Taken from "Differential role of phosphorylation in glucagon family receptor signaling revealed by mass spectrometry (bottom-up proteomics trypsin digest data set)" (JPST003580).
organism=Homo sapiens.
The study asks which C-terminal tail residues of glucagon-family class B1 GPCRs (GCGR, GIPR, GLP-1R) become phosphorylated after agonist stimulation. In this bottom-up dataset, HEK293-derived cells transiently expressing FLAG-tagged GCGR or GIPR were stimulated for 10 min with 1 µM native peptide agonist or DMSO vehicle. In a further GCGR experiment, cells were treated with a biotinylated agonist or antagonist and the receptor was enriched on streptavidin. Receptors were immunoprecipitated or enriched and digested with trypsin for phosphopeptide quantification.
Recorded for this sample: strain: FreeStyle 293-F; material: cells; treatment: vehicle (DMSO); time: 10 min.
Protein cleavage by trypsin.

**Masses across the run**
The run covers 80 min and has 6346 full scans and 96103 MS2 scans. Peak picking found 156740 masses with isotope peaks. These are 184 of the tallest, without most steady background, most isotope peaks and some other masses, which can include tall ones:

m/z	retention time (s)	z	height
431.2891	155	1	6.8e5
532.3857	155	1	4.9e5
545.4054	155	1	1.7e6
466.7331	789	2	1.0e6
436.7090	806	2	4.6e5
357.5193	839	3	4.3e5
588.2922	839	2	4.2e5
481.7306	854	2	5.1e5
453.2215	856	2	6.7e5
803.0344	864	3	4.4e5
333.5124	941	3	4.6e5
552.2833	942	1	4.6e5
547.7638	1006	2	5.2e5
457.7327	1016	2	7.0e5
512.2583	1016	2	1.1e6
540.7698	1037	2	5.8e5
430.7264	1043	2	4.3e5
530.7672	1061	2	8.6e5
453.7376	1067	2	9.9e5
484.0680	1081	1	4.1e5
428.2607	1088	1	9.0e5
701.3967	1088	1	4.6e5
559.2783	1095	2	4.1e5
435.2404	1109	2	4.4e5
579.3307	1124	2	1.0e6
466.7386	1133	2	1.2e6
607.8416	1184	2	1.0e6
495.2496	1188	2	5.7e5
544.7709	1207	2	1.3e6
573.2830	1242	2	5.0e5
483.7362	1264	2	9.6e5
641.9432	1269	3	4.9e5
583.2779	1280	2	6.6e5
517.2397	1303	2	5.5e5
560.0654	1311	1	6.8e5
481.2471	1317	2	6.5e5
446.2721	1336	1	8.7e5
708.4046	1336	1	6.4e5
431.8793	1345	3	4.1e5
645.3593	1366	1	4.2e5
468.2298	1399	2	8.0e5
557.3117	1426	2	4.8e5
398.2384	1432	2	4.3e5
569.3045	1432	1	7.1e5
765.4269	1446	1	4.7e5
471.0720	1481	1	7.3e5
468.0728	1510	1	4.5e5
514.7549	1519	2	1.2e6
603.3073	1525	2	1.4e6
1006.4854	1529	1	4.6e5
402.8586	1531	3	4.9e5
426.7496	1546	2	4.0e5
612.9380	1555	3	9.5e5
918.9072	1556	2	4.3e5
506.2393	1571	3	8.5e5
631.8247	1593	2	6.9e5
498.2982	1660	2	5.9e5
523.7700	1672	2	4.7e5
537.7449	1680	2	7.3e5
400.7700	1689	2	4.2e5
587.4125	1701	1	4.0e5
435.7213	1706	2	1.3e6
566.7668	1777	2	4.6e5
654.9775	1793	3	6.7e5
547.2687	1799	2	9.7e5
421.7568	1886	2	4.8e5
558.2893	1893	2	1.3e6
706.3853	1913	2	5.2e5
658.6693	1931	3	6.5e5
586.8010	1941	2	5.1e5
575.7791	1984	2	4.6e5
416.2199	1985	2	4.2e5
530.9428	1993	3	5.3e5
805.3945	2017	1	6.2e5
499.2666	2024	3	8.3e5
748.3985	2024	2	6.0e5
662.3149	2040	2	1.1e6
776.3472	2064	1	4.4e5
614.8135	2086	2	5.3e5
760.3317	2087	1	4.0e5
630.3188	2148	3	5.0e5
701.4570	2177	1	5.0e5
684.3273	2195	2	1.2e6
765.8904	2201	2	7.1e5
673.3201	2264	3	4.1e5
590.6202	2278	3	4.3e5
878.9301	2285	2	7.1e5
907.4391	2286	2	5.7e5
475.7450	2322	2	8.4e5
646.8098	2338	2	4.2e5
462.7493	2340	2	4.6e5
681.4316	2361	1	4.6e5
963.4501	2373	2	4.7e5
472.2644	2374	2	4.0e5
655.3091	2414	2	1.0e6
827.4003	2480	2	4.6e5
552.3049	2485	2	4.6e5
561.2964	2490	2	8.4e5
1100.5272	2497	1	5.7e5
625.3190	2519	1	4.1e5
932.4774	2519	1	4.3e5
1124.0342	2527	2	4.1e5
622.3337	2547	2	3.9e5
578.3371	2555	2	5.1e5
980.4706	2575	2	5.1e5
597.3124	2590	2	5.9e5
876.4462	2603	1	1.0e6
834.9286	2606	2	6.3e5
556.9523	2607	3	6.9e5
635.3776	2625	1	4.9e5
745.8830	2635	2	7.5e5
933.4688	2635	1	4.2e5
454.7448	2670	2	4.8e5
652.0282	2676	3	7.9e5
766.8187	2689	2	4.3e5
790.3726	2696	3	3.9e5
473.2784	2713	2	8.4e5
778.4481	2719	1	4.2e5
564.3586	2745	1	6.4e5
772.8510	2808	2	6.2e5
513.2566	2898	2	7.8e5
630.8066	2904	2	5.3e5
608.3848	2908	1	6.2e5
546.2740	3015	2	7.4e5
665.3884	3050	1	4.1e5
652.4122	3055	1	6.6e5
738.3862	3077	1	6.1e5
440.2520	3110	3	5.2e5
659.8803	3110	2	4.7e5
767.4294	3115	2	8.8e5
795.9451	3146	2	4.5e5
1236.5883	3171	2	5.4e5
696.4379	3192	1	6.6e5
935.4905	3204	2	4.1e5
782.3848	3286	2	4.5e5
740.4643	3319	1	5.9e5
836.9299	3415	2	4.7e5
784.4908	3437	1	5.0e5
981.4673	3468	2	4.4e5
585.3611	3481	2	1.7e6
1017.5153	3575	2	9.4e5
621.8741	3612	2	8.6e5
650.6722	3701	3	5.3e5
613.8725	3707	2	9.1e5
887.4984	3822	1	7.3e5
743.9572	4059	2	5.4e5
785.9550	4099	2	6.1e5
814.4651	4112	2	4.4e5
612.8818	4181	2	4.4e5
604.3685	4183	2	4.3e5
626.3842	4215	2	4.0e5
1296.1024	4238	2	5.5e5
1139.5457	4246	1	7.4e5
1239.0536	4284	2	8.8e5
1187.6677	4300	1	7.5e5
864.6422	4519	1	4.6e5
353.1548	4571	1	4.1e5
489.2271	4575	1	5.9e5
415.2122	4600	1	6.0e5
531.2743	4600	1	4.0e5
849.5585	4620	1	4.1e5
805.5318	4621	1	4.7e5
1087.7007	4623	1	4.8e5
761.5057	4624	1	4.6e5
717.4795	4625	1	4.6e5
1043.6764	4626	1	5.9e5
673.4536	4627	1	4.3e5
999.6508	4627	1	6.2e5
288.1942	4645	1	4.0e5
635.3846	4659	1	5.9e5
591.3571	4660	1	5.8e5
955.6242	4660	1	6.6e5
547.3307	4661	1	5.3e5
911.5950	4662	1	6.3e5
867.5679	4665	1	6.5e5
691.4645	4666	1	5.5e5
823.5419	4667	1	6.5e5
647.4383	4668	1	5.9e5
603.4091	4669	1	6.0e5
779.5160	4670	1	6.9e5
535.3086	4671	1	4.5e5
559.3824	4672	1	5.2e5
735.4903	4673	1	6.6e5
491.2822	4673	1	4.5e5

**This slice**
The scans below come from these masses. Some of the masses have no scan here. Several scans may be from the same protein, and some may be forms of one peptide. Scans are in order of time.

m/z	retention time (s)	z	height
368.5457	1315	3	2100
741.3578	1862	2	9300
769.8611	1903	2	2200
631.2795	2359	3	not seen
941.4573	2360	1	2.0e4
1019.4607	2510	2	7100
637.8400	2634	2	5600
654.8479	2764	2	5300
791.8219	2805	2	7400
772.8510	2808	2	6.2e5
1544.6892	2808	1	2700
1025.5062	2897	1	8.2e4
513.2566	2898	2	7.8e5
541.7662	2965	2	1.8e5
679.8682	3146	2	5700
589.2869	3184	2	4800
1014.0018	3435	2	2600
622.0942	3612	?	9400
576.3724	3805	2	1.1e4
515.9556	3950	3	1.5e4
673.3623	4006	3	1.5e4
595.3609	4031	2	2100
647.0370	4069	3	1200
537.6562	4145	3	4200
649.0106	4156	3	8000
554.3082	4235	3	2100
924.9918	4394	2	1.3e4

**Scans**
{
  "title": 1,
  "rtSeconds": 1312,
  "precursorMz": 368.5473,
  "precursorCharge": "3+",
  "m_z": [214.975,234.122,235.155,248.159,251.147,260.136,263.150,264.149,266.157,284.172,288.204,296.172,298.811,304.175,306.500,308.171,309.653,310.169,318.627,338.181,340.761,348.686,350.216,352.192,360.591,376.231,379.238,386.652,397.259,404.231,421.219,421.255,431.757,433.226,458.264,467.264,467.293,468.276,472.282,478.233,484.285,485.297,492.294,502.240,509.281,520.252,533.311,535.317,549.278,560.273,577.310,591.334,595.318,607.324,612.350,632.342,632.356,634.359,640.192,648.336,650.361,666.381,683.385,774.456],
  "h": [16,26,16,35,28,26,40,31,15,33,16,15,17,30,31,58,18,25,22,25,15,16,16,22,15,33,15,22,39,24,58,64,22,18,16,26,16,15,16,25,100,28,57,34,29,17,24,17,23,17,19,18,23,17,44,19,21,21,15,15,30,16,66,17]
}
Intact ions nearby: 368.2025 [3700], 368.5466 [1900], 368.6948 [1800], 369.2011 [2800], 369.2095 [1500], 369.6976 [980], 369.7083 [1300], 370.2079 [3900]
Fragment ions:
  284.172 y2
  397.259 y3
  484.285 y4
  612.350 y5
  683.385 y6
  467.264 y8++
  308.171 b2
  421.255 b3
  492.294 b4
  595.318 y5-NH3
  458.264 y8-H2O++
  338.181 internal SLH
Candidate: (+57.02)-IHLAQSLHK
Match probability: 75%
Close rivals: none in contention
Source protein: Exportin-2 (CSE1L, P55060), if the peptide is right

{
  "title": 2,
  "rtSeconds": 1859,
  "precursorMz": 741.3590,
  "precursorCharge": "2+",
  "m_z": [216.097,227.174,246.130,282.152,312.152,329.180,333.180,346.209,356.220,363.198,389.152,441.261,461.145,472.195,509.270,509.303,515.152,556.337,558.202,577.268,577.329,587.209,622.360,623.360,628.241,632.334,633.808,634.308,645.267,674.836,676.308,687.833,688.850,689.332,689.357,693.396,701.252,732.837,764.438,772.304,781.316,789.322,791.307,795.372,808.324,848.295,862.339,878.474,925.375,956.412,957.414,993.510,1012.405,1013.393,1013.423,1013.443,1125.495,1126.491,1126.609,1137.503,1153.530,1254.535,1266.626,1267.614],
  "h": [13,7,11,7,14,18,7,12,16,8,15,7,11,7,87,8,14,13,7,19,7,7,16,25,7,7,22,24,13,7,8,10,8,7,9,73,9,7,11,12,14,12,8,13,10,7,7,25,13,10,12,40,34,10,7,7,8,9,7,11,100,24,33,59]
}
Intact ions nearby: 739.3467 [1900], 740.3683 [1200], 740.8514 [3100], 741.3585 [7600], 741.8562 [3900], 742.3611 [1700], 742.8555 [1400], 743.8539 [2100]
Fragment ions:
  346.209 y3
  509.270 y4
  622.360 y5
  693.396 y6
  764.438 y7
  878.474 y8
  993.510 y9
  1153.530 y10
  577.268 y10++
  1266.626 y11
  633.808 y11++
  216.097 b2
  329.180 b3
  789.322 b7
  689.332 y12-NH3++
  312.152 b3-NH3
  472.195 b4-NH3
  587.209 b5-NH3
  701.252 b6-NH3
  772.304 b7-NH3
  956.412 b9-NH3
  732.837 p-NH3++
  389.152 internal IC(+57.02)D
  461.145 internal C(+57.02)DNA
  634.308 y11++ iso1
  957.414 b9-NH3 iso1
Candidate: SQIC(+57.02)DNAALYAQK
Match probability: 99%
Close rivals: none in contention
Source protein: Exportin-2 (CSE1L, P55060)
Apparently also in the isolation window: ILELSGSSSEDSEK, charge 2, m/z 740.86; its peaks: b2 227.174, b3 356.220, b5 556.337, y9 925.375, y10 1012.405, y11 1125.495, y12 1254.535

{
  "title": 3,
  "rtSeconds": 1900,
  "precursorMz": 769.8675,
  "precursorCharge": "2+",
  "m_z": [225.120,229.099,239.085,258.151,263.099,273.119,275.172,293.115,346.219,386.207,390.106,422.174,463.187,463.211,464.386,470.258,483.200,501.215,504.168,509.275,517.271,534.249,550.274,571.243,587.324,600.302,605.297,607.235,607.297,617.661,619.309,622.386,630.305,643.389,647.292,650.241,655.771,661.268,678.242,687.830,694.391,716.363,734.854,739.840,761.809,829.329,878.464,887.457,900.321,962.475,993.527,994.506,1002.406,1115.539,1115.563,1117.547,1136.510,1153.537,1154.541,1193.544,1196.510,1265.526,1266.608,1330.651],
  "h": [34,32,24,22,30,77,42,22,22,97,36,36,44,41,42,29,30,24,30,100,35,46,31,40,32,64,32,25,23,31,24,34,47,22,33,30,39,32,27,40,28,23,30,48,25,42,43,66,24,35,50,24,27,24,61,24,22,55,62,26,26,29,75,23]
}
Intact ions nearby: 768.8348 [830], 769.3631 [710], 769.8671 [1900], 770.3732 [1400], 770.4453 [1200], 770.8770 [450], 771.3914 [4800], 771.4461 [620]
Relative to scan 2, this peptide measures about 57.02 Da heavier. Recurring here: that scan's y4, y8, y10 and y11. Moved by the same mass: scan 2's b2 to 273.119, b3 to 386.207.
Fragment ions:
  275.172 y2
  509.275 y4
  878.464 y8
  1153.537 y10
  1266.608 y11
  273.119 b2
  386.207 b3
  661.268 b5
  1193.544 b10
  258.151 y2-NH3
  1136.510 y10-NH3
  829.329 b7-NH3
  1154.541 y10 iso1
Candidate: (+57.02)-SQIC(+57.02)DNAALYAQK
Match probability: 70%
Close rivals: none in contention
Source protein: Exportin-2 (CSE1L, P55060), if the peptide is right

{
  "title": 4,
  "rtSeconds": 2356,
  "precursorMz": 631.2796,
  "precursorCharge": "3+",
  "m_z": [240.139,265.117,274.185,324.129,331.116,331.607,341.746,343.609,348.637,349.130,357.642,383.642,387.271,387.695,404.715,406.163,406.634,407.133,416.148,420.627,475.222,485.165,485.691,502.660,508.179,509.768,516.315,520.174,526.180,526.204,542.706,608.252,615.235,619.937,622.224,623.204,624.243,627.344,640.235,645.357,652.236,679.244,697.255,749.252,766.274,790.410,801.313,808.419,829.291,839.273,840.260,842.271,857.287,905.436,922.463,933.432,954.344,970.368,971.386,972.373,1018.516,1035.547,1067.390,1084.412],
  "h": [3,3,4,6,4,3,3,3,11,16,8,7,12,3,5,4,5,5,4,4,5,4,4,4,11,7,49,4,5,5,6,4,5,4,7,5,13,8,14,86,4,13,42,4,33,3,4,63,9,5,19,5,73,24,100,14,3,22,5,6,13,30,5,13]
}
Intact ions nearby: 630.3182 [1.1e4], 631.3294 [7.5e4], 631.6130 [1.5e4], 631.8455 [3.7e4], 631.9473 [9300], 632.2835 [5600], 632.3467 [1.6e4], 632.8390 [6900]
Fragment ions:
  274.185 y2
  387.271 y3
  516.315 y4
  645.357 y5
  808.419 y6
  404.715 y6++
  922.463 y7
  1035.547 y8
  324.129 b3
  640.235 b6
  697.255 b7
  349.130 b7++
  857.287 b8
  970.368 b9
  485.691 b9++
  1084.412 b10
  542.706 b10++
  624.243 b11++
  627.344 y5-H2O
  790.410 y6-H2O
  905.436 y7-NH3
  1018.516 y8-NH3
  509.768 y8-NH3++
  508.179 b5-H2O
  622.224 b6-H2O
  623.204 b6-NH3
  679.244 b7-H2O
  839.273 b8-H2O
  840.260 b8-NH3
  420.627 b8-NH3++
  1067.390 b10-NH3
  615.235 b11-H2O++
  801.313 b14-NH3++
  829.291 a8
Candidate: GHEDSNGC(+57.02)INYEELVR
Match probability: 99%
Close rivals: none in contention
Source protein: a variant or close relative of Myosin light polypeptide 6 (MYL6, P60660)

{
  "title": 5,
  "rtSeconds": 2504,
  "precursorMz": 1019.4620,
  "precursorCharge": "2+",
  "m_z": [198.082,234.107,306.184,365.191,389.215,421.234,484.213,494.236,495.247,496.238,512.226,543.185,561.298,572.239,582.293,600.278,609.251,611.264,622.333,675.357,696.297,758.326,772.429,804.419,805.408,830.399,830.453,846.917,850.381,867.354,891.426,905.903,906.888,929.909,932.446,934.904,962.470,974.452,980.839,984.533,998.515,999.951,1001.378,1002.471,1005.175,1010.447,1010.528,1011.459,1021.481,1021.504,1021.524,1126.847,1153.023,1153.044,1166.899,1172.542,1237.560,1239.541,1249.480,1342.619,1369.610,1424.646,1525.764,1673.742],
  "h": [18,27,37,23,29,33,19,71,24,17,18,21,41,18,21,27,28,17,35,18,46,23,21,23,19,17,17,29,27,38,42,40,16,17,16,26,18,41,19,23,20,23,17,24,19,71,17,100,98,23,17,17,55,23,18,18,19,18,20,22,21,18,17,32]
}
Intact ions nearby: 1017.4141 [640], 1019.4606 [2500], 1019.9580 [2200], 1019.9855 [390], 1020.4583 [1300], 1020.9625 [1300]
Fragment ions:
  1342.619 y11
  1673.742 y14
  905.903 y15++
  365.191 b4
  494.236 b5
  609.251 b6
  696.297 b7
  867.354 b9
  1010.447 p-H2O++
Candidate: VAGHEDSNGC(+57.02)INYEAFVR
Match probability: 45%
Close rivals: none in contention
Source protein: Myosin light polypeptide 6 (MYL6, P60660), if the peptide is right

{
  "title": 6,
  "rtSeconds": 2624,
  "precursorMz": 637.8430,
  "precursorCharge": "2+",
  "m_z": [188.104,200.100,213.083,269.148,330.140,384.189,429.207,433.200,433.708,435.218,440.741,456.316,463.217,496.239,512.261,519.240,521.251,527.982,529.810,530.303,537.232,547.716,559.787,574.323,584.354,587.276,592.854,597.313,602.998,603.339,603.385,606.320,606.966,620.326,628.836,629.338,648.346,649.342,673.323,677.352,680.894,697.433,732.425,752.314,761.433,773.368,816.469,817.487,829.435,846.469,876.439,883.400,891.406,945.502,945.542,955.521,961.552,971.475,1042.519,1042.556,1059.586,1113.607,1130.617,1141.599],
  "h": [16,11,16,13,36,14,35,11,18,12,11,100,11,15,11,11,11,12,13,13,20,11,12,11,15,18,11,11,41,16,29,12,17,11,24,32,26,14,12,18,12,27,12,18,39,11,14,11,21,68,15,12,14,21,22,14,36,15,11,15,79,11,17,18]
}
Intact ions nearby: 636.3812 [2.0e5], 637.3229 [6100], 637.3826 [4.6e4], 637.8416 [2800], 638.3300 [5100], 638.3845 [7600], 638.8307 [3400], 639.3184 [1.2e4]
Fragment ions:
  456.316 y4
  603.385 y5
  732.425 y6
  846.469 y7
  945.542 y8
  1059.586 y9
  530.303 y9++
  1130.617 y10
  330.140 b3
  429.207 b4
  829.435 y7-NH3
  1042.556 y9-NH3
  1113.607 y10-NH3
  188.104 a2
  628.836 p-H2O++
  629.338 p-H2O++ iso1
Candidate: (+57.02)-SANVNEFPVLK
Match probability: 90%
Close rivals: none in contention
Source protein: Exportin-2 (CSE1L, P55060)

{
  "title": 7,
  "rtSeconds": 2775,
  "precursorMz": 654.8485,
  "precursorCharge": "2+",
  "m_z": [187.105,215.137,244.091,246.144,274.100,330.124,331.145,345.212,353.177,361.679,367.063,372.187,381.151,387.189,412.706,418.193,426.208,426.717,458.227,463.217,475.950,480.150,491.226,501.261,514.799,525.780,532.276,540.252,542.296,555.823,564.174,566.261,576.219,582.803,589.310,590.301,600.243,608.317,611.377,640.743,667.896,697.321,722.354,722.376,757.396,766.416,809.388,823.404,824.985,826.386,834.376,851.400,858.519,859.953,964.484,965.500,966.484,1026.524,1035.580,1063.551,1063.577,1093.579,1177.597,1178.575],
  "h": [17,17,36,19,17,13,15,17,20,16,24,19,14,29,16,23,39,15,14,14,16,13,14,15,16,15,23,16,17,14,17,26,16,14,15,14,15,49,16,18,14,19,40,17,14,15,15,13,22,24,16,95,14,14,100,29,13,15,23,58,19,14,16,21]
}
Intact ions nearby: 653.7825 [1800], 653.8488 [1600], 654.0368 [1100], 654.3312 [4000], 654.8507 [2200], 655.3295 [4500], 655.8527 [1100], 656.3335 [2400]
Fragment ions:
  246.144 y2
  345.212 y3
  608.317 b6
  722.354 b7
  361.679 b7++
  851.400 b8
  426.208 b8++
  964.484 b9
  1063.551 b10
  532.276 b10++
  1177.597 b11
  589.310 b11++
  590.301 b6-H2O
  834.376 b8-NH3
  823.404 a8
Candidate: HGITQANELVNL
Match probability: 99%
Close rivals: none in contention
Source protein: Exportin-2 (CSE1L, P55060)

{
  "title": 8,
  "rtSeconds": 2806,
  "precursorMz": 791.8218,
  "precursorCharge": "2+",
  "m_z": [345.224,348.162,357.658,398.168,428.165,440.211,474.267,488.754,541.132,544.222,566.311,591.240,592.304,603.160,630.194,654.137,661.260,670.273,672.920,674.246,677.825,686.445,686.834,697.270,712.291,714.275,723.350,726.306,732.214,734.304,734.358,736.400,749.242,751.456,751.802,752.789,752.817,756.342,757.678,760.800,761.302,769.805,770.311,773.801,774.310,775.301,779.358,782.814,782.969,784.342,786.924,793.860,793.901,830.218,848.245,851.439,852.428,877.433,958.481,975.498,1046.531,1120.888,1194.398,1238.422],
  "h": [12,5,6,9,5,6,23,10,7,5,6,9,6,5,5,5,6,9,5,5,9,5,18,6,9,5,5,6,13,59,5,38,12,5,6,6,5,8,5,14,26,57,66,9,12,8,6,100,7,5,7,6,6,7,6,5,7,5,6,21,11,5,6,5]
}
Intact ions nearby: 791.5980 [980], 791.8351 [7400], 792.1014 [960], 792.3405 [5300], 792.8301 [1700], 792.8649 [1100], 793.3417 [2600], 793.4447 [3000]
Fragment ions: nothing assigned
Candidate: unassigned

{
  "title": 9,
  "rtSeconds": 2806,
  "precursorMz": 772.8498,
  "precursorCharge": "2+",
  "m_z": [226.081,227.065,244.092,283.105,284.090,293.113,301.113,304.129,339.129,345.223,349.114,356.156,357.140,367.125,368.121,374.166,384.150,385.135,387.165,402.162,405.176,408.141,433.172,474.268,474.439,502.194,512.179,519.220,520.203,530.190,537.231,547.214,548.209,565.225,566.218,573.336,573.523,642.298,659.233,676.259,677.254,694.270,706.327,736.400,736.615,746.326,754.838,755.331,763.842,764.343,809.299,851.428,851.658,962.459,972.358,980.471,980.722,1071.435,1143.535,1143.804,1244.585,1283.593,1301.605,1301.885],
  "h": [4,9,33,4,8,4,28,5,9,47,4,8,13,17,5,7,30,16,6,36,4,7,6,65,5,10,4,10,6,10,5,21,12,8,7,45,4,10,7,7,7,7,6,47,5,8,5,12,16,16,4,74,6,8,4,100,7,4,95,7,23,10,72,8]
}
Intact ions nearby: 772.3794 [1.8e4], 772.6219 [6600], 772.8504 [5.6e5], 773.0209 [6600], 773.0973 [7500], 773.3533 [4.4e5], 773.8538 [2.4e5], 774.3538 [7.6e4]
Fragment ions:
  345.223 y3
  474.268 y4
  573.336 y5
  736.400 y6
  851.428 y7
  980.471 y8
  1143.535 y9
  1244.585 y10
  1301.605 y11
  244.092 b2
  301.113 b3
  402.162 b4
  565.225 b5
  694.270 b6
  809.299 b7
  972.358 b8
  1071.435 b9
  962.459 y8-H2O
  1283.593 y11-H2O
  642.298 y11-H2O++
  706.327 y12-H2O++
  226.081 b2-H2O
  227.065 b2-NH3
  283.105 b3-H2O
  284.090 b3-NH3
  384.150 b4-H2O
  385.135 b4-NH3
  547.214 b5-H2O
  676.259 b6-H2O
  374.166 a4
  537.231 a5
  763.842 p-H2O++
  764.343 p-NH3++
  293.113 internal YE
  408.141 internal YED
Candidate: DQGTYEDYVEGLR
Match probability: 99%
Close rivals: none in contention
Source protein: Myosin light polypeptide 6 (MYL6, P60660)

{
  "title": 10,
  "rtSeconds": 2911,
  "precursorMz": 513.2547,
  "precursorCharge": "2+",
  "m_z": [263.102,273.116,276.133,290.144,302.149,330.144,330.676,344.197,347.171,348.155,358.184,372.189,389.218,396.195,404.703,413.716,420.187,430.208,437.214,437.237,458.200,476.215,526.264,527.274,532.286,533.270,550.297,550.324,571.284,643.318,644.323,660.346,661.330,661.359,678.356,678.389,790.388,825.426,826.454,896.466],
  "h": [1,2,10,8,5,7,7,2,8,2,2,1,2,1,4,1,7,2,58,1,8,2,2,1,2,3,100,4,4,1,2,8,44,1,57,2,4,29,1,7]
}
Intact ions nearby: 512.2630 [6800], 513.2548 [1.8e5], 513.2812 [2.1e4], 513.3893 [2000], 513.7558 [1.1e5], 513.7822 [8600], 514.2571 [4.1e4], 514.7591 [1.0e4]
Fragment ions:
  290.144 y2
  437.214 y3
  550.297 y4
  678.356 y5
  825.426 y6
  896.466 y7
  348.155 b3
  476.215 b4
  273.116 y2-NH3
  420.187 y3-NH3
  532.286 y4-H2O
  533.270 y4-NH3
  660.346 y5-H2O
  661.330 y5-NH3
  330.676 y5-H2O++
  404.703 y6-NH3++
  330.144 b3-H2O
  458.200 b4-H2O
  571.284 b5-H2O
  263.102 internal FD
  276.133 internal FQ
  347.171 internal AFQ
  389.218 internal FQL
Candidate: EAFQLFDR
Match probability: 99%
Close rivals: none in contention
Source protein: Myosin light polypeptide 6 (MYL6, P60660)

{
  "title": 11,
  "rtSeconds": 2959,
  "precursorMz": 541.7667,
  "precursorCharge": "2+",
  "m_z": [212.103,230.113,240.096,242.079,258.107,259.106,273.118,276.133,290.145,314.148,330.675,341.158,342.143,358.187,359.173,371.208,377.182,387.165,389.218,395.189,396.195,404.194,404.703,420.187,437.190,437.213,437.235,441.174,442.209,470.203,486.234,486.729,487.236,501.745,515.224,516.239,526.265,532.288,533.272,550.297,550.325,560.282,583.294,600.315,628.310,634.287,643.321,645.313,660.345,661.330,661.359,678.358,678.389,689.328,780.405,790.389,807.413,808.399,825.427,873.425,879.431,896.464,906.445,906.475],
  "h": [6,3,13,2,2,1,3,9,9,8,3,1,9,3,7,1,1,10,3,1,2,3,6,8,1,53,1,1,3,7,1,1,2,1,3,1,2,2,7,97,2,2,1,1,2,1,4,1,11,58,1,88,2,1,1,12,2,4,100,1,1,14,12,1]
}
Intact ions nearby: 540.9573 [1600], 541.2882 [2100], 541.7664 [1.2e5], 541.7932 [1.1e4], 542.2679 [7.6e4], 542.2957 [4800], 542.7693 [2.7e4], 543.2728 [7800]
Relative to scan 10, this peptide measures about 57.02 Da heavier. Recurring here: scan 10's y2, y3, y4, y5, y6 and y7.
Fragment ions:
  290.145 y2
  437.213 y3
  550.297 y4
  678.358 y5
  825.427 y6
  896.464 y7
  258.107 b2
  273.118 y2-NH3
  420.187 y3-NH3
  532.288 y4-H2O
  533.272 y4-NH3
  660.345 y5-H2O
  661.330 y5-NH3
  330.675 y5-H2O++
  807.413 y6-H2O
  808.399 y6-NH3
  404.703 y6-NH3++
  879.431 y7-NH3
  240.096 b2-H2O
  387.165 b3-H2O
  515.224 b4-H2O
  628.310 b5-H2O
  230.113 a2
  377.182 a3
  276.133 internal FQ
  389.218 internal FQL
Candidate: (+57.02)-EAFQLFDR
Match probability: 75%
Close rivals: E(+57.02)AFQLFDR (confidence 15%)
Source protein: Myosin light polypeptide 6 (MYL6, P60660)

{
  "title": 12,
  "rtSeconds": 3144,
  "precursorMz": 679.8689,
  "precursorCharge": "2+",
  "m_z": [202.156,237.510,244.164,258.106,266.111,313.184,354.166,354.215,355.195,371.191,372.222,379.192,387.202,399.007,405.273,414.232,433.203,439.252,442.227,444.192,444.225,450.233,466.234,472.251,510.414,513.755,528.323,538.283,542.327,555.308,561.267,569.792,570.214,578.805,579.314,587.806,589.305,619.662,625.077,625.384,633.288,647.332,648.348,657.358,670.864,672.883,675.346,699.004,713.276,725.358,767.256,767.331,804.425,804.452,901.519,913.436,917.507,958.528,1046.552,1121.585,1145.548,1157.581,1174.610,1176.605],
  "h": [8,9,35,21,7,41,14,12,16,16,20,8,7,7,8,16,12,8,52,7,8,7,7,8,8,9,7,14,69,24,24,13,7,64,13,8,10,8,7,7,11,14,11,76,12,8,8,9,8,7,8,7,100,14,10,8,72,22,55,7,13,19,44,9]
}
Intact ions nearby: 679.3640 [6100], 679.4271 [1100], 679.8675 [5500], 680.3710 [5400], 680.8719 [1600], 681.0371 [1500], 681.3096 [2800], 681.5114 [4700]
Fragment ions:
  244.164 y2
  372.222 y3
  542.327 y5
  657.358 y6
  804.425 y7
  917.507 y8
  1046.552 y9
  1174.610 y10
  587.806 y10++
  313.184 b3
  442.227 b4
  555.308 b5
  355.195 y3-NH3
  1157.581 y10-NH3
  578.805 y10-H2O++
  538.283 b5-NH3
  414.232 a4
  670.864 p-H2O++
  258.106 internal QE
  371.191 internal LQE
  433.203 internal IFDG
Candidate: ALQEIFDGIQPK
Match probability: 99%
Close rivals: none in contention
Source protein: Exportin-2 (CSE1L, P55060)

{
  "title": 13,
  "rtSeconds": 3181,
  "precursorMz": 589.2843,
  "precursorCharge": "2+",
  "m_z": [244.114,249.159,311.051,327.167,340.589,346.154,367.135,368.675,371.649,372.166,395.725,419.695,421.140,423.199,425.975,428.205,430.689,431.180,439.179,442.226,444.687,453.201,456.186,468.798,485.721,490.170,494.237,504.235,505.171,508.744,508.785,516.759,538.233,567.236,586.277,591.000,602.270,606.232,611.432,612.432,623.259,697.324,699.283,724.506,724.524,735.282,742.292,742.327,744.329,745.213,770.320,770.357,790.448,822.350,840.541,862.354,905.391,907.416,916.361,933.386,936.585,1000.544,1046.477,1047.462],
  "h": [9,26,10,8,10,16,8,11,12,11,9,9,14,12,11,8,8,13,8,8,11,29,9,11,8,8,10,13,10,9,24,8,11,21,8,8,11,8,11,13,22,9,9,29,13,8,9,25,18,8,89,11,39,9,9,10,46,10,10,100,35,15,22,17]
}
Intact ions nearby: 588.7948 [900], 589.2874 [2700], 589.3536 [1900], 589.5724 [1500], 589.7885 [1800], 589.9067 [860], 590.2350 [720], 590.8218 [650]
Fragment ions:
  623.259 b6
  770.320 b7
  933.386 b8
  1046.477 b9
  421.140 b4-NH3
  606.232 b6-NH3
  916.361 b8-NH3
  742.327 a7
  905.391 a8
  367.135 internal NDH
Candidate: ANDHQGFYLL
Match probability: 55%
Close rivals: none in contention
Source protein: Exportin-2 (CSE1L, P55060), if the peptide is right

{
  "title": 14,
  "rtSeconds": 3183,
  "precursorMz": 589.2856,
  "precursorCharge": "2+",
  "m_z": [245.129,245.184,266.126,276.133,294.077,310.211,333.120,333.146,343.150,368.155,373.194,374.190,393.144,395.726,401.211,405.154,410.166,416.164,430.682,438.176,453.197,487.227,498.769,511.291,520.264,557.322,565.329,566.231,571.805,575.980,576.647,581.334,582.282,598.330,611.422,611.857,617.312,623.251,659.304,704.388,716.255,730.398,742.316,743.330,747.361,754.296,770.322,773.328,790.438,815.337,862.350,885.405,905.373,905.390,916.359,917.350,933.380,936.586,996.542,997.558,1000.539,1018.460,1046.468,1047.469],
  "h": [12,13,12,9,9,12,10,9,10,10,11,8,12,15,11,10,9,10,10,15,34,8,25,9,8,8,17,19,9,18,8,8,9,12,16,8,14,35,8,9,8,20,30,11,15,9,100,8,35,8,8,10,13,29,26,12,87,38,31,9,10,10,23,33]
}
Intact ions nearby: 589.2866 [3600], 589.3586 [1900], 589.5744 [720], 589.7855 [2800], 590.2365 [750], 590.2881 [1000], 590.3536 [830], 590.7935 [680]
Fragment ions:
  245.184 y2
  438.176 b4
  566.231 b5
  623.251 b6
  770.322 b7
  933.380 b8
  1046.468 b9
  916.359 b8-NH3
  905.390 a8
Candidate: ANDHQGFYLL
Match probability: 99%
Close rivals: none in contention
Source protein: Exportin-2 (CSE1L, P55060)

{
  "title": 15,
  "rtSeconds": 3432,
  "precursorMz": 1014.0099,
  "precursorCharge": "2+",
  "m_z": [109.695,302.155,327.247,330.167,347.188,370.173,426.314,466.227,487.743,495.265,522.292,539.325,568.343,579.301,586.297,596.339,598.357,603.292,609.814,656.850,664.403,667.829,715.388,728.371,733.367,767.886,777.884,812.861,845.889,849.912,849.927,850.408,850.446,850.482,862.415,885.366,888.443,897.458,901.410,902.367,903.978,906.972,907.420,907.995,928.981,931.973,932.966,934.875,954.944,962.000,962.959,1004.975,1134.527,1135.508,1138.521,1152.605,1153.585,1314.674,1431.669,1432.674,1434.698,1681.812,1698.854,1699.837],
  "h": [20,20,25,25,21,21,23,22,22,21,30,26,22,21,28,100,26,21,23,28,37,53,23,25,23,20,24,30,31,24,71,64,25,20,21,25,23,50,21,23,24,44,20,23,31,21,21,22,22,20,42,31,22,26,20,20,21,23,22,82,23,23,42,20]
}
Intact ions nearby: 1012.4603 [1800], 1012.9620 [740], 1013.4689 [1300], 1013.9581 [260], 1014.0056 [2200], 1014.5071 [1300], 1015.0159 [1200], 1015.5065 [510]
Fragment ions:
  347.188 y3
  1134.527 y10
  1431.669 y13
  1698.854 y16
  849.927 y16++
  539.325 b5
  596.339 b6
  897.458 b17++
  330.167 y3-NH3
  901.410 y8-NH3
  1681.812 y16-NH3
  522.292 b5-NH3
  888.443 b17-H2O++
  931.973 b18-H2O++
Candidate: TNLPLGPSIDTHGETFLSQ
Match probability: 40%
Close rivals: none in contention
Source protein: Exocyst complex component 5 (EXOC5, O00471), if the peptide is right

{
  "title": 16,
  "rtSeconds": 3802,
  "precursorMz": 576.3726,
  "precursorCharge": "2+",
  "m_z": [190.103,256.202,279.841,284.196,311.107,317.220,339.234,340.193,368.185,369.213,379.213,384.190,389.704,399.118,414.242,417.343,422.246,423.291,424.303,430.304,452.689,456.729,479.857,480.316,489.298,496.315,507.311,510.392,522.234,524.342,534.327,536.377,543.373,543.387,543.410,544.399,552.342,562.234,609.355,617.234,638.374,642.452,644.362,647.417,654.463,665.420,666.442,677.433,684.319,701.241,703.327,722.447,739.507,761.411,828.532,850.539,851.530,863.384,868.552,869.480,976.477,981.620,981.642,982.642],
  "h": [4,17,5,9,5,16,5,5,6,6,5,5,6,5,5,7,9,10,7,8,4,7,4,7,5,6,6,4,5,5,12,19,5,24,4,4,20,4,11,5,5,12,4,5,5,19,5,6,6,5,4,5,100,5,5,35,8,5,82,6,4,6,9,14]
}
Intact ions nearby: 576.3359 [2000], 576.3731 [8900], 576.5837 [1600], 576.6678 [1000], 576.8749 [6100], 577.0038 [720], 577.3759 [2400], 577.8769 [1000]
Fragment ions:
  317.220 y3
  430.304 y4
  543.387 y5
  642.452 y6
  739.507 y7
  868.552 y8
  981.642 y9
  284.196 b2
  609.355 b5
  722.447 b6
  850.539 y8-H2O
  851.530 y8-NH3
  256.202 a2
  536.377 internal PVLLL
Candidate: (+57.02)-LLEPVLLLGK
Match probability: 85%
Close rivals: none in contention
Source protein: Small ribosomal subunit protein uS9 (RPS16, P62249)

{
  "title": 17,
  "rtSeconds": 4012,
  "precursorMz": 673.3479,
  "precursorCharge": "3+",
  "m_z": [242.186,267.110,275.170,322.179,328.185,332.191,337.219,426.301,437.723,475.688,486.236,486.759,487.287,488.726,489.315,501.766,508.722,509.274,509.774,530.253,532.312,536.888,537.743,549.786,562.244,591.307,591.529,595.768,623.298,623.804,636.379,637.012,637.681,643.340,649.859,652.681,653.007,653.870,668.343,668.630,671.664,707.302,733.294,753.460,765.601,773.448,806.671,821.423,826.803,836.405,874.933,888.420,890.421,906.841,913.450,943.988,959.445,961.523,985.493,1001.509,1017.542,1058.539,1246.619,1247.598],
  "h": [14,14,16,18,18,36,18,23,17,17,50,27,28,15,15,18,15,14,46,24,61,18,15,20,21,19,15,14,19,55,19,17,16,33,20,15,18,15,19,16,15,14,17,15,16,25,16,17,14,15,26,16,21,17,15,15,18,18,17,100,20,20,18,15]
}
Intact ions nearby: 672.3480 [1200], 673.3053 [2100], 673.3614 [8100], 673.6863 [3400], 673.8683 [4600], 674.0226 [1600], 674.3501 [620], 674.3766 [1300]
Fragment ions:
  332.191 y3
  532.312 y5
  773.448 y7
  1017.542 y9
  509.274 y9++
  328.185 b3
  888.420 b7
  1001.509 b8
  549.786 b9++
  623.298 b10++
  643.340 y6-NH3
  322.179 y6-NH3++
  486.236 internal PM(+15.99)LQ
Candidate: VLDFEHFLPM(+15.99)LQTVAKN
Match probability: 70%
Close rivals: none in contention
Source protein: Myosin light polypeptide 6 (MYL6, P60660), if the peptide is right

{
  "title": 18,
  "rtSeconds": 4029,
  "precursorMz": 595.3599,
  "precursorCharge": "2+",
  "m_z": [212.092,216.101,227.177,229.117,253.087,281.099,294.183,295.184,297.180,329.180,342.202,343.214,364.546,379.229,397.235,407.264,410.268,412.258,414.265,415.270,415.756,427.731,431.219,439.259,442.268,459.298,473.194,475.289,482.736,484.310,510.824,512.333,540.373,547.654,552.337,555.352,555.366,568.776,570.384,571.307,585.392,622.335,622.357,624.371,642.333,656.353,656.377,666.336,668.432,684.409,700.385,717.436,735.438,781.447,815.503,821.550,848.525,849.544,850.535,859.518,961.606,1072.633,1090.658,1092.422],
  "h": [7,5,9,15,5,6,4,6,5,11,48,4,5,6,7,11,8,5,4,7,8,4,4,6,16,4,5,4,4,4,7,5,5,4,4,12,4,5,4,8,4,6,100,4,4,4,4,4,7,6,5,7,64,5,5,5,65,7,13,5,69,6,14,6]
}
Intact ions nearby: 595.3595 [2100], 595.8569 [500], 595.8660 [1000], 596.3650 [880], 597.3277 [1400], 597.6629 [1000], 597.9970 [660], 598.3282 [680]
Fragment ions:
  294.183 y2
  407.264 y3
  622.357 y5
  735.438 y6
  848.525 y7
  961.606 y8
  1090.658 y9
  229.117 b2
  342.202 b3
  717.436 y6-H2O
  415.756 y7-H2O++
  1072.633 y9-H2O
  227.177 internal IL
  329.180 internal LTN
  442.268 internal LLTN
Candidate: VEILLTNLFK
Match probability: 99%
Close rivals: none in contention
Source protein: Exportin-2 (CSE1L, P55060)

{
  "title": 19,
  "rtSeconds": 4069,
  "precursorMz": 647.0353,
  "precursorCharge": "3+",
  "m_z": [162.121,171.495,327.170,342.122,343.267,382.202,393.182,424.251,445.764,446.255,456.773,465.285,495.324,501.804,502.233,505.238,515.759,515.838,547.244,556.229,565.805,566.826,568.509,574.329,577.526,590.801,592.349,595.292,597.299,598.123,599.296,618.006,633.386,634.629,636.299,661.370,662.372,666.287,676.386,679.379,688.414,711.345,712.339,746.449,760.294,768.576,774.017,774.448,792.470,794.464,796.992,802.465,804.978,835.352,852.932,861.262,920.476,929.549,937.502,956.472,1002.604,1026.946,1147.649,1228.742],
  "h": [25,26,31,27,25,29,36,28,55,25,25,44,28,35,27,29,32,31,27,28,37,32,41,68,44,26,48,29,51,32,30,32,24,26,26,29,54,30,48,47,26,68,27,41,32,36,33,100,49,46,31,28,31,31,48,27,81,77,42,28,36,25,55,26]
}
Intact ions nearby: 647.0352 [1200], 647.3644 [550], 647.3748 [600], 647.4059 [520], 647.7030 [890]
Fragment ions:
  597.299 y5
  711.345 y6
  937.502 y8
  1147.649 y10
  574.329 y10++
  592.349 b5
  679.379 b6
  792.470 b7
  1002.604 b9
  501.804 b9++
  796.992 b14++
  920.476 y8-NH3
  661.370 b6-H2O
  774.448 b7-H2O
  688.414 internal PLLINH
Candidate: EHLLVSIPLLINHLQAE
Match probability: 85%
Close rivals: none in contention
Source protein: Exportin-2 (CSE1L, P55060)

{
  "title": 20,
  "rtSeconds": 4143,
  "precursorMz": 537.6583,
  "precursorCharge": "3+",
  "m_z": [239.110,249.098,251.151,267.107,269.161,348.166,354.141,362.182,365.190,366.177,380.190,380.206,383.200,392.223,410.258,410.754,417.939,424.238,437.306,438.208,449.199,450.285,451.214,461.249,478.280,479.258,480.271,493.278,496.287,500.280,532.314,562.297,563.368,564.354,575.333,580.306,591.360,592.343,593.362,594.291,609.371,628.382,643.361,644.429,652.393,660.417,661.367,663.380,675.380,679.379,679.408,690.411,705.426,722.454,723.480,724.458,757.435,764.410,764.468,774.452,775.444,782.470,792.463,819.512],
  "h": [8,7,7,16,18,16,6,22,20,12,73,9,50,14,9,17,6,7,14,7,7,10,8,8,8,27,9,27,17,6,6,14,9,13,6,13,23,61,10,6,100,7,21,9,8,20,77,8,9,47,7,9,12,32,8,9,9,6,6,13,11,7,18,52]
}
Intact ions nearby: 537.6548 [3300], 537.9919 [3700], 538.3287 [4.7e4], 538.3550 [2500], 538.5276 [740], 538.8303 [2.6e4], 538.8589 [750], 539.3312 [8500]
Compared with scan 19, the neutral mass is about 328.13 Da lighter. Recurring here: that scan's b5, b6 and b7. Moved by the same mass, divided by the ion's charge: scan 19's y5 to 269.161 (y2 here), y8 to 609.371 (y5 here), y10 to 819.512 (y7 here), y10++ to 410.258 (y7++ here).
Fragment ions:
  269.161 y2
  383.200 y3
  496.287 y4
  609.371 y5
  722.454 y6
  819.512 y7
  410.258 y7++
  267.107 b2
  380.190 b3
  493.278 b4
  592.343 b5
  679.379 b6
  792.463 b7
  251.151 y2-H2O
  365.190 y3-H2O
  366.177 y3-NH3
  478.280 y4-H2O
  479.258 y4-NH3
  705.426 y6-NH3
  249.098 b2-H2O
  362.182 b3-H2O
  661.367 b6-H2O
  774.452 b7-H2O
  239.110 a2
  764.468 a7
Candidate: EHLLVSIPLLINHL
Match probability: 99%
Close rivals: none in contention
Source protein: Exportin-2 (CSE1L, P55060)

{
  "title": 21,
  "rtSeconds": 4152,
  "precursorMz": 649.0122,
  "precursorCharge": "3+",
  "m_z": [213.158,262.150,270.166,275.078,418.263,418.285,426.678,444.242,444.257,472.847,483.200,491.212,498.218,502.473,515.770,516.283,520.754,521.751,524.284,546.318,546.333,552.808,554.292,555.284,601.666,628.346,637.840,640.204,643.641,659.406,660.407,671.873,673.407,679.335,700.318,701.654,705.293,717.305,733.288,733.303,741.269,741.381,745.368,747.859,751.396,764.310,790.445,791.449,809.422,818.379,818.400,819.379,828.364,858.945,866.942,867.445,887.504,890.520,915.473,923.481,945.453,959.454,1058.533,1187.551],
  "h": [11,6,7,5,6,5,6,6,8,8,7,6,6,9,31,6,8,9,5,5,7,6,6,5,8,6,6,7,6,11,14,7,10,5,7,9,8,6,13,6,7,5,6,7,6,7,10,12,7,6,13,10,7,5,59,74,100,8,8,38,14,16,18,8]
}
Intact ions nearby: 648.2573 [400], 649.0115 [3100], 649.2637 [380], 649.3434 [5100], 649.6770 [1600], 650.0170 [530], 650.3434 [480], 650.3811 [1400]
Fragment ions:
  418.263 y4
  546.318 y5
  659.406 y6
  790.445 y7
  887.504 y8
  444.257 y8++
  809.422 y13++
  866.942 y14++
  923.481 y15++
  213.158 b2
  945.453 b7
  1058.533 b8
  520.754 b8-H2O++
  867.445 y14++ iso1
Candidate: VLDFEH(+57.02)FLPMLQTVAK
Match probability: 55%
Close rivals: VLDFE(+57.02)HFLPMLQTVAK (confidence 20%)
Source protein: Myosin light polypeptide 6 (MYL6, P60660), if the peptide is right

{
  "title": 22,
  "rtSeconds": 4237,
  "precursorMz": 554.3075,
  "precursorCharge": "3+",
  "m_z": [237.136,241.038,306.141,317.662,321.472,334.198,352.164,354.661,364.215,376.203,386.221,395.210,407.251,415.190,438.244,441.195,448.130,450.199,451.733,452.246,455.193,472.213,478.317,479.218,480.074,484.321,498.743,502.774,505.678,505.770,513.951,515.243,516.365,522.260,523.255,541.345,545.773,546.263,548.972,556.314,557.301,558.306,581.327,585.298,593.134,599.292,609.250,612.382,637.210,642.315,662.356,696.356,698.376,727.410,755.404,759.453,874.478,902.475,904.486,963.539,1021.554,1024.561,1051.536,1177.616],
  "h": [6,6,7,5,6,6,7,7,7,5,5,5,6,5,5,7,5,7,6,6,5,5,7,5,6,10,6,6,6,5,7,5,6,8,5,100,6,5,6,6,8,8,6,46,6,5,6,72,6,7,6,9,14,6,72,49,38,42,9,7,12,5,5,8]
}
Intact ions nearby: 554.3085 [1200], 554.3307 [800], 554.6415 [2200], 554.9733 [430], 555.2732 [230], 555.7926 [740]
Fragment ions:
  484.321 y4
  541.345 y5
  612.382 y6
  759.453 y7
  963.539 y9
  415.190 b3
  472.213 b4
  585.298 b5
  698.376 b6
  755.404 b7
  902.475 b8
  451.733 b8++
  1177.616 b11
  455.193 b4-NH3
  557.301 a5
  727.410 a7
  874.478 a8
  352.164 internal GFF
Candidate: REEGILGFFAGLVPR
Match probability: 99%
Close rivals: none in contention
Source protein: Mitochondrial carrier homolog 2 (MTCH2, Q9Y6C9)

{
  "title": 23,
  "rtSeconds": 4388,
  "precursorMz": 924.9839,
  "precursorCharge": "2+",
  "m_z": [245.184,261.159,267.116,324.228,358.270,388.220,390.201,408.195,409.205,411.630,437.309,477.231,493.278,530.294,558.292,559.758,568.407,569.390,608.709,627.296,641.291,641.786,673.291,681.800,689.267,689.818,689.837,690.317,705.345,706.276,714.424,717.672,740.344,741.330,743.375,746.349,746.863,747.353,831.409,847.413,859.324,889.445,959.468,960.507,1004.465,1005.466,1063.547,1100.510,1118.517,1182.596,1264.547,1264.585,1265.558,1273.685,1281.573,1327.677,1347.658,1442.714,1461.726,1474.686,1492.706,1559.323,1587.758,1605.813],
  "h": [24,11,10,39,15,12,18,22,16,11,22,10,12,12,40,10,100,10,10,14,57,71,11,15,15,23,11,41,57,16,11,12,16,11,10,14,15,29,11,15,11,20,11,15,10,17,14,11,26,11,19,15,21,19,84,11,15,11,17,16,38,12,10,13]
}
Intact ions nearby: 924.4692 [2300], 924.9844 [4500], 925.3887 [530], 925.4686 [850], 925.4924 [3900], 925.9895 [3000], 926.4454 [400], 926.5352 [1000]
Fragment ions:
  245.184 y2
  358.270 y3
  568.407 y5
  1273.685 y11
  261.159 b2
  390.201 b3
  477.231 b4
  705.345 b6
  1004.465 b9
  1118.517 b10
  1281.573 b11
  558.292 b5-H2O
  1100.510 b10-H2O
  1264.547 b11-NH3
  1474.686 b13-NH3
  1587.758 b14-NH3
  324.228 internal PLL
  437.309 internal PLLL
  1265.558 b11-NH3 iso1
Candidate: FLESVEGNQNYPLLLL
Match probability: 99%
Close rivals: none in contention
Source protein: Exportin-2 (CSE1L, P55060)

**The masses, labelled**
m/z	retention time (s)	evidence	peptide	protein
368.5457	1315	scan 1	(+57.02)-IHLAQSLHK (uncertain)	CSE1L, if the peptide is right
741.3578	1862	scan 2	SQIC(+57.02)DNAALYAQK	CSE1L
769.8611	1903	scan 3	(+57.02)-SQIC(+57.02)DNAALYAQK (uncertain)	CSE1L, if the peptide is right
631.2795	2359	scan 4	GHEDSNGC(+57.02)INYEELVR	a variant or close relative of MYL6
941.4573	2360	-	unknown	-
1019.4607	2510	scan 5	VAGHEDSNGC(+57.02)INYEAFVR (only a guess)	MYL6, if the peptide is right
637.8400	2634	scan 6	(+57.02)-SANVNEFPVLK	CSE1L
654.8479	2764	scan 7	HGITQANELVNL	CSE1L
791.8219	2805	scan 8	unknown	-
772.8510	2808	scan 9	DQGTYEDYVEGLR	MYL6
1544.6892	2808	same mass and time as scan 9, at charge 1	DQGTYEDYVEGLR	MYL6
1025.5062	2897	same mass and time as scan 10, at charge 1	EAFQLFDR	MYL6
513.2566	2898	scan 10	EAFQLFDR	MYL6
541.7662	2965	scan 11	(+57.02)-EAFQLFDR (site uncertain)	MYL6
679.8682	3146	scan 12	ALQEIFDGIQPK	CSE1L
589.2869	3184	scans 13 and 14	ANDHQGFYLL	CSE1L
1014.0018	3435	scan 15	TNLPLGPSIDTHGETFLSQ (only a guess)	EXOC5, if the peptide is right
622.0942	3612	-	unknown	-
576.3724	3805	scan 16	(+57.02)-LLEPVLLLGK	RPS16
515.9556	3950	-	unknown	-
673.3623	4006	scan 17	VLDFEHFLPM(+15.99)LQTVAKN (uncertain)	MYL6, if the peptide is right
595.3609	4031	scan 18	VEILLTNLFK	CSE1L
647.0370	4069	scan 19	EHLLVSIPLLINHLQAE	CSE1L
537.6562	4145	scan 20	EHLLVSIPLLINHL	CSE1L
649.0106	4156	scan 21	VLDFEH(+57.02)FLPMLQTVAK (uncertain)	MYL6, if the peptide is right
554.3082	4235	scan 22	REEGILGFFAGLVPR	MTCH2
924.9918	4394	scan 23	FLESVEGNQNYPLLLL	CSE1L

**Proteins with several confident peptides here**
- Scans 2, 6, 7, 12, 14, 18, 19, 20 and 23: 9 peptides of Exportin-2 (CSE1L, P55060). These scans cover residues 32-47, 269-281, 446-457, 471-481, 498-514, 550-559, 742-751 and 805-816 of its 971 residues. Scans 1, 3 and 13 may belong here too.
- Scans 4, 9, 10 and 11: 3 peptides of Myosin light polypeptide 6 (MYL6, P60660) or of its close relatives. Scans 5, 17 and 21 may belong here too.